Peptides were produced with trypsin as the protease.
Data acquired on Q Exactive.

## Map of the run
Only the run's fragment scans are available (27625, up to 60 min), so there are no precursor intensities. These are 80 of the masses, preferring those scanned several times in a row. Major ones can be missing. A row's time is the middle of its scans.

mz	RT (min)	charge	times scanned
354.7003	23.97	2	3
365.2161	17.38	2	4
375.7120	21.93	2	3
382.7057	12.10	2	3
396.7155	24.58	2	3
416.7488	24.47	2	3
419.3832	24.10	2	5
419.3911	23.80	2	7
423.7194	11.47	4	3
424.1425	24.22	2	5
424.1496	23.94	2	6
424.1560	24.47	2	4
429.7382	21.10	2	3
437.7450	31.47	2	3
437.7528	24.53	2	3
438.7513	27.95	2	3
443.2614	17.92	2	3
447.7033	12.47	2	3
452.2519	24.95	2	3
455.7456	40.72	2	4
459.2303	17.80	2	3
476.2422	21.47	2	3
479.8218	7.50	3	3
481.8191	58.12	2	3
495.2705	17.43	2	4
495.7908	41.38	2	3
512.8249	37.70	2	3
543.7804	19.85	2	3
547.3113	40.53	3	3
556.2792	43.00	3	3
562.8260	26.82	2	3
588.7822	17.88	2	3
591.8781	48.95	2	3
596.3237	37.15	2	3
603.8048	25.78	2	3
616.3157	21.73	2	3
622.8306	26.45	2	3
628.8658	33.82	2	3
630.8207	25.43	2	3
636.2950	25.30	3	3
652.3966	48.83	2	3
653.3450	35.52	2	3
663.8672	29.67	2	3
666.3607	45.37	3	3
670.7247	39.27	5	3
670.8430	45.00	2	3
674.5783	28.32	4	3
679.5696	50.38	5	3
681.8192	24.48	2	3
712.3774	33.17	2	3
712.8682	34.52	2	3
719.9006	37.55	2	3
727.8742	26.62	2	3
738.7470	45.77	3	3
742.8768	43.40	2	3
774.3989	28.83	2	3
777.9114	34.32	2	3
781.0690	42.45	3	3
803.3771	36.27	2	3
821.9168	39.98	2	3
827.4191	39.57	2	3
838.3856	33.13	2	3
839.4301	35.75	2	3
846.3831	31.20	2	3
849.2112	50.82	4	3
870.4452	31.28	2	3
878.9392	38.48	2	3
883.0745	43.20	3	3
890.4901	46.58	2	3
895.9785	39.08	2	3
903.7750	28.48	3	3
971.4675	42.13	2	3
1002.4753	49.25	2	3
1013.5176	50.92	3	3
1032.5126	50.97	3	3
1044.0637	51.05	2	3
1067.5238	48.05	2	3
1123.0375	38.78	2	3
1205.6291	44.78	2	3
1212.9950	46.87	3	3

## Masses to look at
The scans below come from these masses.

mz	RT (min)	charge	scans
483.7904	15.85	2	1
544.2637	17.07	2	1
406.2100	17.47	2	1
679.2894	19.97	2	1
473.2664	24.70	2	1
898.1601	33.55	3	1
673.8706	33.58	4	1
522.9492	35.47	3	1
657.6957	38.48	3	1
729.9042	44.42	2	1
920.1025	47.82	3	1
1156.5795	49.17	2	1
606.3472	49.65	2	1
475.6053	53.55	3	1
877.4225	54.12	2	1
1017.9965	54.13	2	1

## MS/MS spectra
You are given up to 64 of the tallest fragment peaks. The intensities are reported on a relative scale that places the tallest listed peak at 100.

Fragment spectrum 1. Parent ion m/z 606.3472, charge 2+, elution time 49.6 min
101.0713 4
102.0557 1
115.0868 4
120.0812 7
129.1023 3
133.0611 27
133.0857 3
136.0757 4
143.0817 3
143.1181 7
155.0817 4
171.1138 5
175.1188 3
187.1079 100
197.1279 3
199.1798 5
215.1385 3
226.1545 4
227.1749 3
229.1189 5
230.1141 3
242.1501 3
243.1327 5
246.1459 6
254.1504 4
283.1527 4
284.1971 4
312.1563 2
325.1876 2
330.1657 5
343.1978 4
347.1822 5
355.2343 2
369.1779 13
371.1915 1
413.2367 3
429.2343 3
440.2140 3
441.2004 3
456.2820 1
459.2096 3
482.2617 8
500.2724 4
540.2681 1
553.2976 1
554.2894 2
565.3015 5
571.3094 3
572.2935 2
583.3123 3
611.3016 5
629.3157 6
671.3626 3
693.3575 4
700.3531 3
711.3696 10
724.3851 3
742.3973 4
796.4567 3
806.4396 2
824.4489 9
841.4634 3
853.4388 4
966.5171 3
Candidate: GIIESELVAIPA (secure)
Ion assignments: 187.1079 is y2 | 482.2617 is b5-H2O | 143.1181 is a2 | 629.3157 is b6 | 330.1657 is int IES | 199.1798 is int II-CO | 171.1138 is b2 | 243.1327 is int IE | 611.3016 is b6-H2O | 284.1971 is b3 | 500.2724 is b5 | 742.3973 is b7 | 227.1749 is int II | 413.2367 is b4 | 429.2343 is int SELV | 724.3851 is b7-H2O | 459.2096 is int IESE | 841.4634 is b8 | 215.1385 is int IE-CO | 312.1563 is int IES-H2O | 102.0557 is immonium E

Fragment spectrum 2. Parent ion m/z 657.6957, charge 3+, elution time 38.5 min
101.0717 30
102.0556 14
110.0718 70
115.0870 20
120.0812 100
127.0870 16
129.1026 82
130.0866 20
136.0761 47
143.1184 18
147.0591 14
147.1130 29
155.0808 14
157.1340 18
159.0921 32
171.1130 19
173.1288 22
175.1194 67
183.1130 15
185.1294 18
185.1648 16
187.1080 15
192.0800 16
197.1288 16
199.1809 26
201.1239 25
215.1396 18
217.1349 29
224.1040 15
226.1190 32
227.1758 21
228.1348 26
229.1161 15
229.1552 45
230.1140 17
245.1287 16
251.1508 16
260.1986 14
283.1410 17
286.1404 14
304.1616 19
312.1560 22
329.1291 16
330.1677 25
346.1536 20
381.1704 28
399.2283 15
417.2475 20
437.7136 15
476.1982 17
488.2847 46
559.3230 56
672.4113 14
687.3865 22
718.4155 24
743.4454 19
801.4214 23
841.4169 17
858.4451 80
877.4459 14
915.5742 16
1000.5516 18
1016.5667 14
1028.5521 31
Candidate: IKLDFTPQGLGNQAAIER (secure)
Ion assignments: 120.0812 is immonium F | 858.4451 is y8 | 175.1194 is y1 | 559.3230 is y5 | 488.2847 is y4 | 1028.5521 is y10 | 101.0717 is immonium Q | 228.1348 is int GLG | 718.4155 is b6 | 801.4214 is y7 | 687.3865 is y6 | 417.2475 is y3 | 304.1616 is y2 | 1000.5516 is b9 | 841.4169 is y8-NH3 | 283.1410 is int PQG | 102.0556 is immonium E

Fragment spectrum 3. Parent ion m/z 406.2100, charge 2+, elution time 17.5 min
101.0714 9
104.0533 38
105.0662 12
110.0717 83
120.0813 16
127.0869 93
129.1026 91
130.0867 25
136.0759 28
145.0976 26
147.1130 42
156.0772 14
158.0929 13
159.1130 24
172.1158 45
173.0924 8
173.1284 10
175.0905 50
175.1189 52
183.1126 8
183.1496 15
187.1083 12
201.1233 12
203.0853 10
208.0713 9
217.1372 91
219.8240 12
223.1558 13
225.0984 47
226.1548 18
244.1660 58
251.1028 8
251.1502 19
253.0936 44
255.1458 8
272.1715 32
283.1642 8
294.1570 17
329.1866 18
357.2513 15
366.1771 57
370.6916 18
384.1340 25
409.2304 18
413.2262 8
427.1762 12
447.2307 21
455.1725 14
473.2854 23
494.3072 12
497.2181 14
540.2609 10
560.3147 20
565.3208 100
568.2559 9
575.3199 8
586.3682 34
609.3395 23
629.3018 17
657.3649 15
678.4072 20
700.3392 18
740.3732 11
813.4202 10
Candidate: AMDHLPK (secure)
Ion assignments: 129.1026 is y1-H2O | 110.0717 is immonium H | 244.1660 is y2 | 366.1771 is int DHL | 175.0905 is a2 | 147.1130 is y1 | 104.0533 is immonium M | 130.0867 is y1-NH3 | 384.1340 is int MDH | 609.3395 is y5 | 226.1548 is y2-H2O | 370.6916 is y6^2+ | 357.2513 is y3 | 455.1725 is b4 | 497.2181 is int MDHL | 494.3072 is y4 | 427.1762 is a4 | 740.3732 is y6 | 203.0853 is b2 | 540.2609 is a5 | 568.2559 is b5

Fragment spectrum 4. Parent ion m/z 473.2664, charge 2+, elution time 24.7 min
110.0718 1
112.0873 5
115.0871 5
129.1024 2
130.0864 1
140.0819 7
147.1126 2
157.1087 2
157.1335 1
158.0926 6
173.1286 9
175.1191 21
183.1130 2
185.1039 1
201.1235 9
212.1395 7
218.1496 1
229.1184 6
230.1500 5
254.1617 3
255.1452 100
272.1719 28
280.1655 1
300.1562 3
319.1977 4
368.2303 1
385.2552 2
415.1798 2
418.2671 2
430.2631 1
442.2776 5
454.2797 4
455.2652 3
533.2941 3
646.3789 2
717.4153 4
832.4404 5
Candidate: IDAIDVTAK (secure)
Ion assignments: 201.1235 is a2 | 229.1184 is b2 | 832.4404 is y8 | 717.4153 is y7 | 319.1977 is y3 | 300.1562 is b3 | 533.2941 is y5 | 147.1126 is y1 | 418.2671 is y4 | 129.1024 is y1-H2O | 646.3789 is y6 | 130.0864 is y1-NH3 | 218.1496 is y2

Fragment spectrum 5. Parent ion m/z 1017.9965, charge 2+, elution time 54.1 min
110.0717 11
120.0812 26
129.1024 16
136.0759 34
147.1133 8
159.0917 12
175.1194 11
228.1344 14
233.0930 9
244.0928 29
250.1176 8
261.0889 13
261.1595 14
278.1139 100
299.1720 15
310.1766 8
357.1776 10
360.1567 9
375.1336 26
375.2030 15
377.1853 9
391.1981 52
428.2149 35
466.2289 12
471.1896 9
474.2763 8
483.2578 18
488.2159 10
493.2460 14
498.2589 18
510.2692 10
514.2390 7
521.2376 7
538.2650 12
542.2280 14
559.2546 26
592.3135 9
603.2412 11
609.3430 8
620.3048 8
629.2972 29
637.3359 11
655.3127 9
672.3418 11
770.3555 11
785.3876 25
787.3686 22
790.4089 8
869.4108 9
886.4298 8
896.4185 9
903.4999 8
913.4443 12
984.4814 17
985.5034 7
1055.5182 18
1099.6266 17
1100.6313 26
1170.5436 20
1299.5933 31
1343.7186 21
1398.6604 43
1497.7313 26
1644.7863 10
Candidate: YNLFVVEDAAQGVMSTYK (secure)
Ion assignments: 278.1139 is b2 | 391.1981 is b3 | 1398.6604 is y13 | 136.0759 is immonium Y | 1299.5933 is y12 | 629.2972 is y5 | 120.0812 is immonium F | 1497.7313 is y14 | 785.3876 is y7 | 1170.5436 is y11 | 1055.5182 is y10 | 498.2589 is y4 | 984.4814 is y9 | 129.1024 is y1-H2O | 375.2030 is int NLF | 228.1344 is int NL | 261.1595 is int LF | 261.0889 is b2-NH3 | 538.2650 is b4 | 913.4443 is y8 | 637.3359 is b5 | 510.2692 is a4 | 1644.7863 is y15 | 896.4185 is y8-NH3 | 620.3048 is b5-NH3 | 147.1133 is y1 | 250.1176 is a2 | 609.3430 is a5 | 310.1766 is y2 | 521.2376 is b4-NH3

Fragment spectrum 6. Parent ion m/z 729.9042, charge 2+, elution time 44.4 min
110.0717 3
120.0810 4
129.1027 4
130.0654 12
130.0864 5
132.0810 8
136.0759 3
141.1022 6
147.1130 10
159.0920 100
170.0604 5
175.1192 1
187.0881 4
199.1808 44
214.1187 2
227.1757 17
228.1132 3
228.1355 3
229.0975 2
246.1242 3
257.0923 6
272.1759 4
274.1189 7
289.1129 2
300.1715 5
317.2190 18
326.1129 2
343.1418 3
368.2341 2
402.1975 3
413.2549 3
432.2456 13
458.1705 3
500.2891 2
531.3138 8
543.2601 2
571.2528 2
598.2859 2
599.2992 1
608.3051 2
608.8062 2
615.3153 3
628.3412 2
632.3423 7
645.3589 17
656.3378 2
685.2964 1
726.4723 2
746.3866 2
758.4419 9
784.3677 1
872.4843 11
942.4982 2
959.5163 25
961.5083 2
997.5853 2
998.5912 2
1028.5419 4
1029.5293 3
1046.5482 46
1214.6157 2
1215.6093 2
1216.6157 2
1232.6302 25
Candidate: LLWSSNLNVDGIK (secure)
Ion assignments: 159.0920 is immonium W | 1046.5482 is y10 | 199.1808 is a2 | 959.5163 is y9 | 1232.6302 is y11 | 317.2190 is y3 | 645.3589 is y6 | 227.1757 is b2 | 432.2456 is y4 | 872.4843 is y8 | 147.1130 is y1 | 758.4419 is y7 | 531.3138 is y5 | 274.1189 is int WS | 130.0864 is y1-NH3 | 300.1715 is int LW | 129.1027 is y1-H2O | 272.1759 is int LW-CO | 1028.5419 is y10-H2O | 246.1242 is int WS-CO | 1029.5293 is y10-NH3 | 228.1355 is int NL | 413.2549 is b3 | 402.1975 is int SSNL | 608.8062 is y11-NH3^2+ isotope | 214.1187 is int NV | 608.3051 is y11-NH3^2+ | 1216.6157 is y11-NH3 isotope | 1215.6093 is y11-NH3 | 942.4982 is y9-NH3 | 500.2891 is b4 | 1214.6157 is y11-H2O | 289.1129 is int SSN

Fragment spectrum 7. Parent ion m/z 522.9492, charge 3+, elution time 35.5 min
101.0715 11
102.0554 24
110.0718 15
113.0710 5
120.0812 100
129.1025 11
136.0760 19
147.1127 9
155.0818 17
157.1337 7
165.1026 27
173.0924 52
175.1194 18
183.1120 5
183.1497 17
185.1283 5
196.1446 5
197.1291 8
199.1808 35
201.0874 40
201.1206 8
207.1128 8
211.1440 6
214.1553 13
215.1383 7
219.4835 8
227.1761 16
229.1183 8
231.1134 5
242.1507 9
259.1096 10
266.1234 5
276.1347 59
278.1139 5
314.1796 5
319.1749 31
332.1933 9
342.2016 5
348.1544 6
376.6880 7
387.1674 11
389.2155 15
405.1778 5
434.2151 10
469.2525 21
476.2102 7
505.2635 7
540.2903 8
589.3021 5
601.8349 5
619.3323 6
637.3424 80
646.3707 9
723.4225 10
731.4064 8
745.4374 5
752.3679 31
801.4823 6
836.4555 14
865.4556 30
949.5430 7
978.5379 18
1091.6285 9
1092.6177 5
Candidate: AEFQIIIDPAHQGK (secure)
Ion assignments: 120.0812 is immonium F | 637.3424 is y6 | 276.1347 is int FQ | 173.0924 is a2 | 201.0874 is b2 | 199.1808 is int II-CO | 319.1749 is y6^2+ | 752.3679 is y7 | 865.4556 is y8 | 102.0554 is immonium E | 469.2525 is y4 | 978.5379 is y9 | 227.1761 is int II | 110.0718 is immonium H | 214.1553 is int QI-CO | 101.0715 is immonium Q | 387.1674 is int EFQ-H2O | 129.1025 is y1-H2O | 434.2151 is int PAHQ | 242.1507 is int QI | 332.1933 is y3 | 147.1127 is y1 | 1091.6285 is y10 | 229.1183 is int ID | 540.2903 is y5 | 476.2102 is b4 | 376.6880 is y7^2+ | 348.1544 is b3 | 266.1234 is int HQ | 342.2016 is int IID | 405.1778 is int EFQ | 601.8349 is y11-NH3^2+ | 589.3021 is b5

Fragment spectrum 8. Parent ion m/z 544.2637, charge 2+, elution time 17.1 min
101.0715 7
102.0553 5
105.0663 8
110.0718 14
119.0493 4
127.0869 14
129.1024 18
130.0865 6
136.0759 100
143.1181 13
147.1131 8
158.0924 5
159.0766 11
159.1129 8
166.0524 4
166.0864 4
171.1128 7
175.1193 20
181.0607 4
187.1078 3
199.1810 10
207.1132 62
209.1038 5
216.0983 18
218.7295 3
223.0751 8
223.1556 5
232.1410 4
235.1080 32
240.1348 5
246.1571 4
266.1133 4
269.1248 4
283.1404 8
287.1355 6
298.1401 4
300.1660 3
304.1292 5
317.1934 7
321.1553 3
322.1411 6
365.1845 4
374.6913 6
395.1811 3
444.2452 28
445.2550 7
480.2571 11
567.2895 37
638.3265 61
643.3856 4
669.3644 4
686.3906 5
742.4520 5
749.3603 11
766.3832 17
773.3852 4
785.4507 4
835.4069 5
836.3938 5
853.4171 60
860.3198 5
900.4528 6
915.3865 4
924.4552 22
Candidate: YASQASYAAR (secure)
Ion assignments: 136.0759 is immonium Y | 207.1132 is a2 | 638.3265 is y6 | 853.4171 is y8 | 567.2895 is y5 | 235.1080 is b2 | 924.4552 is y9 | 175.1193 is y1 | 216.0983 is int SQ | 766.3832 is y7 | 159.0766 is int AS | 480.2571 is y4 | 749.3603 is y7-NH3 | 317.1934 is y3 | 101.0715 is immonium Q | 322.1411 is b3 | 287.1355 is int ASQ | 374.6913 is y7-H2O^2+ | 836.3938 is y8-NH3 | 158.0924 is y1-NH3 | 304.1292 is b3-H2O | 835.4069 is y8-H2O | 246.1571 is y2 | 269.1248 is int ASQ-H2O | 300.1660 is y3-NH3

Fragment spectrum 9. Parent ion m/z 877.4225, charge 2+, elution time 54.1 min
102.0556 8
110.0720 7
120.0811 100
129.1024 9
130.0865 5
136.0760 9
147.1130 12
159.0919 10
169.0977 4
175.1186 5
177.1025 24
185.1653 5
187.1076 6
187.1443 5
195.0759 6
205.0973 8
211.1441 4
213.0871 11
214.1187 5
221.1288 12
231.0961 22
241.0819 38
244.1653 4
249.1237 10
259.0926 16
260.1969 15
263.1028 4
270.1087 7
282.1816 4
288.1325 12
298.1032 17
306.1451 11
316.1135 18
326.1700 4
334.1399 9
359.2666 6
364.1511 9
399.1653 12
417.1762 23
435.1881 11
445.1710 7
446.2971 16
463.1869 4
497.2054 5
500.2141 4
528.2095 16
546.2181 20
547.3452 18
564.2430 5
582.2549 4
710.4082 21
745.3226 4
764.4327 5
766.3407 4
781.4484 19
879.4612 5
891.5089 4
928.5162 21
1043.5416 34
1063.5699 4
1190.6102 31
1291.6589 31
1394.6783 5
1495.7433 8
Candidate: EEGFTFDFAYTSVLK (secure)
Ion assignments: 120.0811 is immonium F | 241.0819 is b2-H2O | 1043.5416 is y9 | 1190.6102 is y10 | 1291.6589 is y11 | 177.1025 is int GF-CO | 231.0961 is a2 | 928.5162 is y8 | 710.4082 is y6 | 546.2181 is b5-H2O | 781.4484 is y7 | 316.1135 is b3 | 547.3452 is y5 | 298.1032 is b3-H2O | 446.2971 is y4 | 259.0926 is b2 | 260.1969 is y2 | 288.1325 is int GFT-H2O | 147.1130 is y1 | 221.1288 is int FT-CO | 435.1881 is a4 | 306.1451 is int GFT | 249.1237 is int FT | 334.1399 is int EGF | 136.0760 is immonium Y | 364.1511 is int TFD | 129.1024 is y1-H2O | 102.0556 is a1 | 1495.7433 is y13 | 205.0973 is int GF | 445.1710 is b4-H2O | 359.2666 is y3 | 187.1076 is int SV | 130.0865 is y1-NH3 | 497.2054 is int DFAY | 263.1028 is int FD | 463.1869 is b4 | 169.0977 is int SV-H2O

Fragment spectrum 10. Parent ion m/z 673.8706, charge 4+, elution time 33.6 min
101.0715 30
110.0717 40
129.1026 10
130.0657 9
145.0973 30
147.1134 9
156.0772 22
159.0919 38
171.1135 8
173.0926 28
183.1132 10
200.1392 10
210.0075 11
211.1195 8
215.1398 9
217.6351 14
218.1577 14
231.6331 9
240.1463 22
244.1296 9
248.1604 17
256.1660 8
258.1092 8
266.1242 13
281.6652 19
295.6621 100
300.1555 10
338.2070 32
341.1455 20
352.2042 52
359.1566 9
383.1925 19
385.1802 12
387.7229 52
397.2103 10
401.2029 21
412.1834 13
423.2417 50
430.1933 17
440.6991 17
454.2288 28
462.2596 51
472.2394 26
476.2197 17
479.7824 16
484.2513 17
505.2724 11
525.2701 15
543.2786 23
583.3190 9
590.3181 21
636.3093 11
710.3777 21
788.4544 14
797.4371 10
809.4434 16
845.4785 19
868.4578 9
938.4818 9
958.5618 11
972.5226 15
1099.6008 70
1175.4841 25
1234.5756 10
Candidate: ARPHQLAAIIEQHQPDVIGLQETK (probable)
Ion assignments: 295.6621 is b5^2+ | 1099.6008 is y10 | 352.2042 is b6^2+ | 387.7229 is b7^2+ | 462.2596 is b4 | 423.2417 is b8^2+ | 110.0717 is immonium H | 101.0715 is immonium Q | 472.2394 is int LQET | 590.3181 is b5 | 341.1455 is int QPD | 845.4785 is b8 | 248.1604 is y2 | 479.7824 is b9^2+ | 788.4544 is y7 | 266.1242 is int HQ | 958.5618 is b9 | 129.1026 is y1-H2O | 797.4371 is b14^2+ | 244.1296 is y4-H2O^2+ | 147.1134 is y1 | 359.1566 is int QET | 231.6331 is b4^2+ | 171.1135 is int IG | 256.1660 is int LAA | 211.1195 is b2-NH3 | 258.1092 is int EQ

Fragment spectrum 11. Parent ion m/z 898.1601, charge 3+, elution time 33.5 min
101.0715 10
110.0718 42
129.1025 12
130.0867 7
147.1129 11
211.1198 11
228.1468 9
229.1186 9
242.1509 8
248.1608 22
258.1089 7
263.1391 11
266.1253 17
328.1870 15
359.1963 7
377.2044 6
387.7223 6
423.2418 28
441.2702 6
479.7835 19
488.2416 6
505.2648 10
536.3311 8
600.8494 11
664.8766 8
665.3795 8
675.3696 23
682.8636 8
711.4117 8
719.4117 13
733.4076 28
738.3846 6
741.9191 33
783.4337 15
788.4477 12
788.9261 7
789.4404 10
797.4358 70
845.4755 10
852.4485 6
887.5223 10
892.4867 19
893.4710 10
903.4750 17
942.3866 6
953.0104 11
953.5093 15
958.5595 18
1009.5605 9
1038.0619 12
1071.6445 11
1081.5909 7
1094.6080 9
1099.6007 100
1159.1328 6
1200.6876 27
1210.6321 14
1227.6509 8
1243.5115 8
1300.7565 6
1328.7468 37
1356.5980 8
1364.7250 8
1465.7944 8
The same neutral mass as scan 10, in a different charge state and at about the same time. Recurring here: that scan's b8^2+, b9, b9^2+, b14^2+, y1, y2, y7 and y10.
Candidate: ARPHQLAAIIEQHQPDVIGLQETK (secure)
Ion assignments: 1099.6007 is y10 | 797.4358 is b14^2+ | 110.0718 is immonium H | 1328.7468 is b12 | 423.2418 is b8^2+ | 733.4076 is b13^2+ | 1200.6876 is b11 | 675.3696 is y6 | 248.1608 is y2 | 479.7835 is b9^2+ | 892.4867 is precursor-NH3^3+ | 958.5595 is b9 | 266.1253 is int HQ | 903.4750 is b16^2+ | 328.1870 is int DVI | 953.5093 is b17^2+ isotope | 1210.6321 is y11-NH3 | 129.1025 is y1-H2O | 788.4477 is y7 | 1038.0619 is b19^2+ | 147.1129 is y1 | 600.8494 is b11^2+ | 953.0104 is b17^2+ | 1071.6445 is b10 | 211.1198 is b2-NH3 | 101.0715 is immonium Q | 505.2648 is y4 | 887.5223 is y8 | 845.4755 is b8 | 1094.6080 is b20^2+ | 228.1468 is b2 | 1009.5605 is b18^2+ | 665.3795 is b12^2+ isotope | 664.8766 is b12^2+ | 1465.7944 is b13 | 682.8636 is y12^2+ | 242.1509 is int QL | 536.3311 is b10^2+ | 1227.6509 is y11 | 1364.7250 is y12 | 359.1963 is y3-H2O | 258.1089 is int EQ | 1081.5909 is y10-H2O | 788.9261 is b14-NH3^2+ | 130.0867 is y1-NH3 | 387.7223 is b7^2+ | 1300.7565 is a12 | 377.2044 is y3 | 738.3846 is y13-NH3^2+ | 488.2416 is y4-NH3

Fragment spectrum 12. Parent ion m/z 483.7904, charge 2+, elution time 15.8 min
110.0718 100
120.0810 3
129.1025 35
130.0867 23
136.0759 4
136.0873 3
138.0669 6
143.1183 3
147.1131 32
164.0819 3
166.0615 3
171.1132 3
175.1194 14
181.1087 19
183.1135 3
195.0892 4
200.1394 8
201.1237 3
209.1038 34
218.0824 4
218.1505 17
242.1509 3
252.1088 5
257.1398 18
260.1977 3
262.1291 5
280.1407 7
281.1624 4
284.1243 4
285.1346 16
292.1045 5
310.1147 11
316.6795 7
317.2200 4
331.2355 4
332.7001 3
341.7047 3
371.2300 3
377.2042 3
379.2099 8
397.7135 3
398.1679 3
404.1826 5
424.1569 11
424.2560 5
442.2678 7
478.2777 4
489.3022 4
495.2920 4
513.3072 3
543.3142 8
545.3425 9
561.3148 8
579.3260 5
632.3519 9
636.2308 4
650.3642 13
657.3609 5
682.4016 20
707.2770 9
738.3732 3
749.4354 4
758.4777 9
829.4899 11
Candidate: HAAVVTAVAK (secure)
Ion assignments: 110.0718 is immonium H | 129.1025 is y1-H2O | 209.1038 is b2 | 147.1131 is y1 | 130.0867 is y1-NH3 | 181.1087 is a2 | 218.1505 is y2 | 650.3642 is b7 | 632.3519 is b7-H2O | 758.4777 is y8 | 379.2099 is b4 | 561.3148 is b6-H2O | 200.1394 is y2-H2O | 280.1407 is b3 | 316.6795 is b7-H2O^2+ | 262.1291 is b3-H2O | 579.3260 is b6 | 281.1624 is b6-H2O^2+ | 489.3022 is y5 | 478.2777 is b5 | 317.2200 is y3 | 749.4354 is b8 | 201.1237 is y2-NH3 | 143.1183 is int AV-CO | 371.2300 is y4-NH3 | 242.1509 is int AAV | 171.1132 is int AV

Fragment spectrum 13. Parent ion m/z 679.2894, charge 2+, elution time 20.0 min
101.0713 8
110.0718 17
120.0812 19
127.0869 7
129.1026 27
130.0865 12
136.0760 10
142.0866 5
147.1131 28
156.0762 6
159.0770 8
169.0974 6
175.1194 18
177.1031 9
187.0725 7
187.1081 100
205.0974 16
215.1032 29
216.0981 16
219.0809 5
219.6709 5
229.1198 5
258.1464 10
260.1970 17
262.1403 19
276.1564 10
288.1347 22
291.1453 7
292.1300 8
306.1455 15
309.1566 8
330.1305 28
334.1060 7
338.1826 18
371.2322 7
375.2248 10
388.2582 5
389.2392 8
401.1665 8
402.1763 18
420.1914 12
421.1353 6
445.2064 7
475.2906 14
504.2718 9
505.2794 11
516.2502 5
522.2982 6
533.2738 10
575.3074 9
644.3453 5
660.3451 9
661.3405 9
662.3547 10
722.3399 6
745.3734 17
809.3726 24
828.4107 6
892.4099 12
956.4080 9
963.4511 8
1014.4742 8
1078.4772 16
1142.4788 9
Candidate: DVDSMSM[Oxidation]ADIEK isolated at M+1 (secure)
Ion assignments: 187.1081 is a2 | 215.1032 is b2 | 147.1131 is y1 | 330.1305 is b3 | 129.1026 is y1-H2O | 809.3726 is y7 | 745.3734 is y7-CH4SO | 1078.4772 is y10-CH4SO | 130.0865 is y1-NH3 | 505.2794 is y4 isotope | 258.1464 is y2-H2O | 276.1564 is y2 | 575.3074 is y5 | 1142.4788 is y10 | 504.2718 is y4 | 963.4511 is y9-CH4SO | 389.2392 is y3 | 334.1060 is int DSM | 371.2322 is y3-H2O | 722.3399 is y6

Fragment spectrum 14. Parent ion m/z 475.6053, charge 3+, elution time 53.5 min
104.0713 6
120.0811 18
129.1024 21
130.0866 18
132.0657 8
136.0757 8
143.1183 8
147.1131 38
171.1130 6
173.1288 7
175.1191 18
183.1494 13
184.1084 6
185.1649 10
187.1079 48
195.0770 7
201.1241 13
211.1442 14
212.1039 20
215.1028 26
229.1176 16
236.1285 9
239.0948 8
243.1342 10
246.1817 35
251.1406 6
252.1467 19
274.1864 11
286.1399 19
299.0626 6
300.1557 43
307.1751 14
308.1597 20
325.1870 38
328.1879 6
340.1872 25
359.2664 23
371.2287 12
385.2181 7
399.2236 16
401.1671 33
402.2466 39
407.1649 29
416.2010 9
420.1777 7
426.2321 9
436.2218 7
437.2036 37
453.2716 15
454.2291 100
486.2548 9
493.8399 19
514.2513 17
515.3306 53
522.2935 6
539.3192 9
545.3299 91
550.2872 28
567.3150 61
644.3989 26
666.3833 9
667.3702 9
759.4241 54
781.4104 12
Candidate: NPLELVDVADLVK (secure)
Ion assignments: 454.2291 is b4 | 545.3299 is y5 | 567.3150 is b5 | 759.4241 is y7 | 187.1079 is int VD-CO | 300.1557 is int ADL | 147.1131 is y1 | 325.1870 is b3 | 437.2036 is b4-NH3 | 246.1817 is y2 | 401.1671 is int DVAD | 550.2872 is b5-NH3 | 644.3989 is y6 | 215.1028 is int VD | 340.1872 is int PLE | 359.2664 is y3 | 129.1024 is y1-H2O | 212.1039 is b2 | 308.1597 is b3-NH3 | 286.1399 is int DVA | 130.0866 is y1-NH3 | 399.2236 is int VADL | 229.1176 is int DL | 453.2716 is int PLEL | 307.1751 is b3-H2O | 211.1442 is int PL | 201.1241 is int DL-CO | 183.1494 is int PL-CO | 781.4104 is b7 | 243.1342 is int LE | 666.3833 is b6 | 539.3192 is a5 | 426.2321 is a4 | 667.3702 is int PLELVD | 143.1183 is int VA-CO | 195.0770 is b2-NH3 | 436.2218 is b4-H2O | 171.1130 is int VA | 184.1084 is a2 | 328.1879 is int LVD

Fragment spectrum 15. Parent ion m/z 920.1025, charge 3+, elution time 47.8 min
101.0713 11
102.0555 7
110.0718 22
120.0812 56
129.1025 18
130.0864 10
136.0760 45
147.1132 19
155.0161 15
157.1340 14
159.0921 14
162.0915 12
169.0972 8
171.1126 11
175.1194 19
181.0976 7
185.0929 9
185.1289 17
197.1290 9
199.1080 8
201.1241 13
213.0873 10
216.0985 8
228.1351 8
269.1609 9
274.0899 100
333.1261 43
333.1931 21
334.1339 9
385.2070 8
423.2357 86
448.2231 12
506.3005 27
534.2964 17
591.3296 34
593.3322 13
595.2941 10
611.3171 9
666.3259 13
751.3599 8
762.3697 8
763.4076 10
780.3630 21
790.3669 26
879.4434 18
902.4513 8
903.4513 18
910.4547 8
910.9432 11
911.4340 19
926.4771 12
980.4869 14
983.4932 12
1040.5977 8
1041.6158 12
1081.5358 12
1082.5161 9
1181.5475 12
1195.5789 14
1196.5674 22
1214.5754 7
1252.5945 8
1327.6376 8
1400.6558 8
Candidate: IAEAIHQYGPDYGFDTTVNAFDWK (secure)
Ion assignments: 120.0812 is immonium F | 136.0760 is immonium Y | 110.0718 is immonium H | 1196.5674 is y10 | 333.1931 is y2 | 780.3630 is y6 | 147.1132 is y1 | 129.1025 is y1-H2O | 879.4434 is y7 | 185.1289 is b2 | 157.1340 is a2 | 1195.5789 is b11 | 159.0921 is immonium W | 980.4869 is y8 | 666.3259 is y5 | 448.2231 is y3 | 926.4771 is b8 | 983.4932 is b9 | 1081.5358 is y9 | 101.0713 is immonium Q | 595.2941 is y4 | 763.4076 is b7 | 130.0864 is y1-NH3 | 1082.5161 is b20^2+ | 762.3697 is y6-H2O | 216.0985 is y3-NH3^2+ | 385.2070 is b4 | 1400.6558 is y12 | 102.0555 is immonium E

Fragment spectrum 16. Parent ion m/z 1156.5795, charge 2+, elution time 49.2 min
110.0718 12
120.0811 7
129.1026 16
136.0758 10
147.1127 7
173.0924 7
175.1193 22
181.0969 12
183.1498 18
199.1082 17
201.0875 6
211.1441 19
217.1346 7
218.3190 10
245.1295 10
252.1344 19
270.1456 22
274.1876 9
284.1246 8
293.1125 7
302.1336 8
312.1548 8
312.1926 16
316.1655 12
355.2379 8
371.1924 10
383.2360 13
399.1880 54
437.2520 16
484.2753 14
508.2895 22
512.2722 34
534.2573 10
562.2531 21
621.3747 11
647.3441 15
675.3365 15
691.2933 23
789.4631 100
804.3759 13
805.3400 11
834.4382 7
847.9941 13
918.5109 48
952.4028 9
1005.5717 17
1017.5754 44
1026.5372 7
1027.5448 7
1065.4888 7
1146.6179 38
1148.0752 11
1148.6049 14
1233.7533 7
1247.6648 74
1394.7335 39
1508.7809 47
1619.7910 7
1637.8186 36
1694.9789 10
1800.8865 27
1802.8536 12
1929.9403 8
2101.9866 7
Candidate: IPTAEYENFTEVEPALAYVR (secure)
Ion assignments: 789.4631 is y7 | 1247.6648 is y11 | 399.1880 is int PTAE | 918.5109 is y8 | 1508.7809 is y13 | 1017.5754 is y9 | 1394.7335 is y12 | 1146.6179 is y10 | 1637.8186 is y14 | 512.2722 is b5 | 1800.8865 is y15 | 691.2933 is int PTAEYE | 270.1456 is int PTA | 175.1193 is y1 | 508.2895 is y4 | 562.2531 is int PTAEY | 252.1344 is int PTA-H2O | 211.1441 is b2 | 183.1498 is a2 | 199.1082 is int PT | 437.2520 is y3 | 312.1926 is b3 | 675.3365 is b6 | 647.3441 is a6 | 484.2753 is a5 | 804.3759 is b7 | 181.0969 is int PT-H2O | 1148.0752 is precursor-NH3^2+ | 621.3747 is y5 | 136.0758 is immonium Y | 274.1876 is y2 | 1929.9403 is y16 | 284.1246 is int TAE-H2O | 302.1336 is int TAE | 293.1125 is int EY | 120.0811 is immonium F | 173.0924 is int TA | 1065.4888 is b9 | 201.0875 is int AE

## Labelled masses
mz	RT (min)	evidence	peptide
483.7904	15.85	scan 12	HAAVVTAVAK
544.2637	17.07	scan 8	YASQASYAAR
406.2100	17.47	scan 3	AMDHLPK
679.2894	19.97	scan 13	DVDSMSM[Oxidation]ADIEK isolated at M+1
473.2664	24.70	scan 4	IDAIDVTAK
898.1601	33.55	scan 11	ARPHQLAAIIEQHQPDVIGLQETK
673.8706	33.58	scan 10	ARPHQLAAIIEQHQPDVIGLQETK
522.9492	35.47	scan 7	AEFQIIIDPAHQGK
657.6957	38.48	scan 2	IKLDFTPQGLGNQAAIER
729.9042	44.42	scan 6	LLWSSNLNVDGIK
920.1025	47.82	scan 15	IAEAIHQYGPDYGFDTTVNAFDWK
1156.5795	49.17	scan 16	IPTAEYENFTEVEPALAYVR
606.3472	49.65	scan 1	GIIESELVAIPA
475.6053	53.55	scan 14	NPLELVDVADLVK
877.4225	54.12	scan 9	EEGFTFDFAYTSVLK
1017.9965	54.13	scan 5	YNLFVVEDAAQGVMSTYK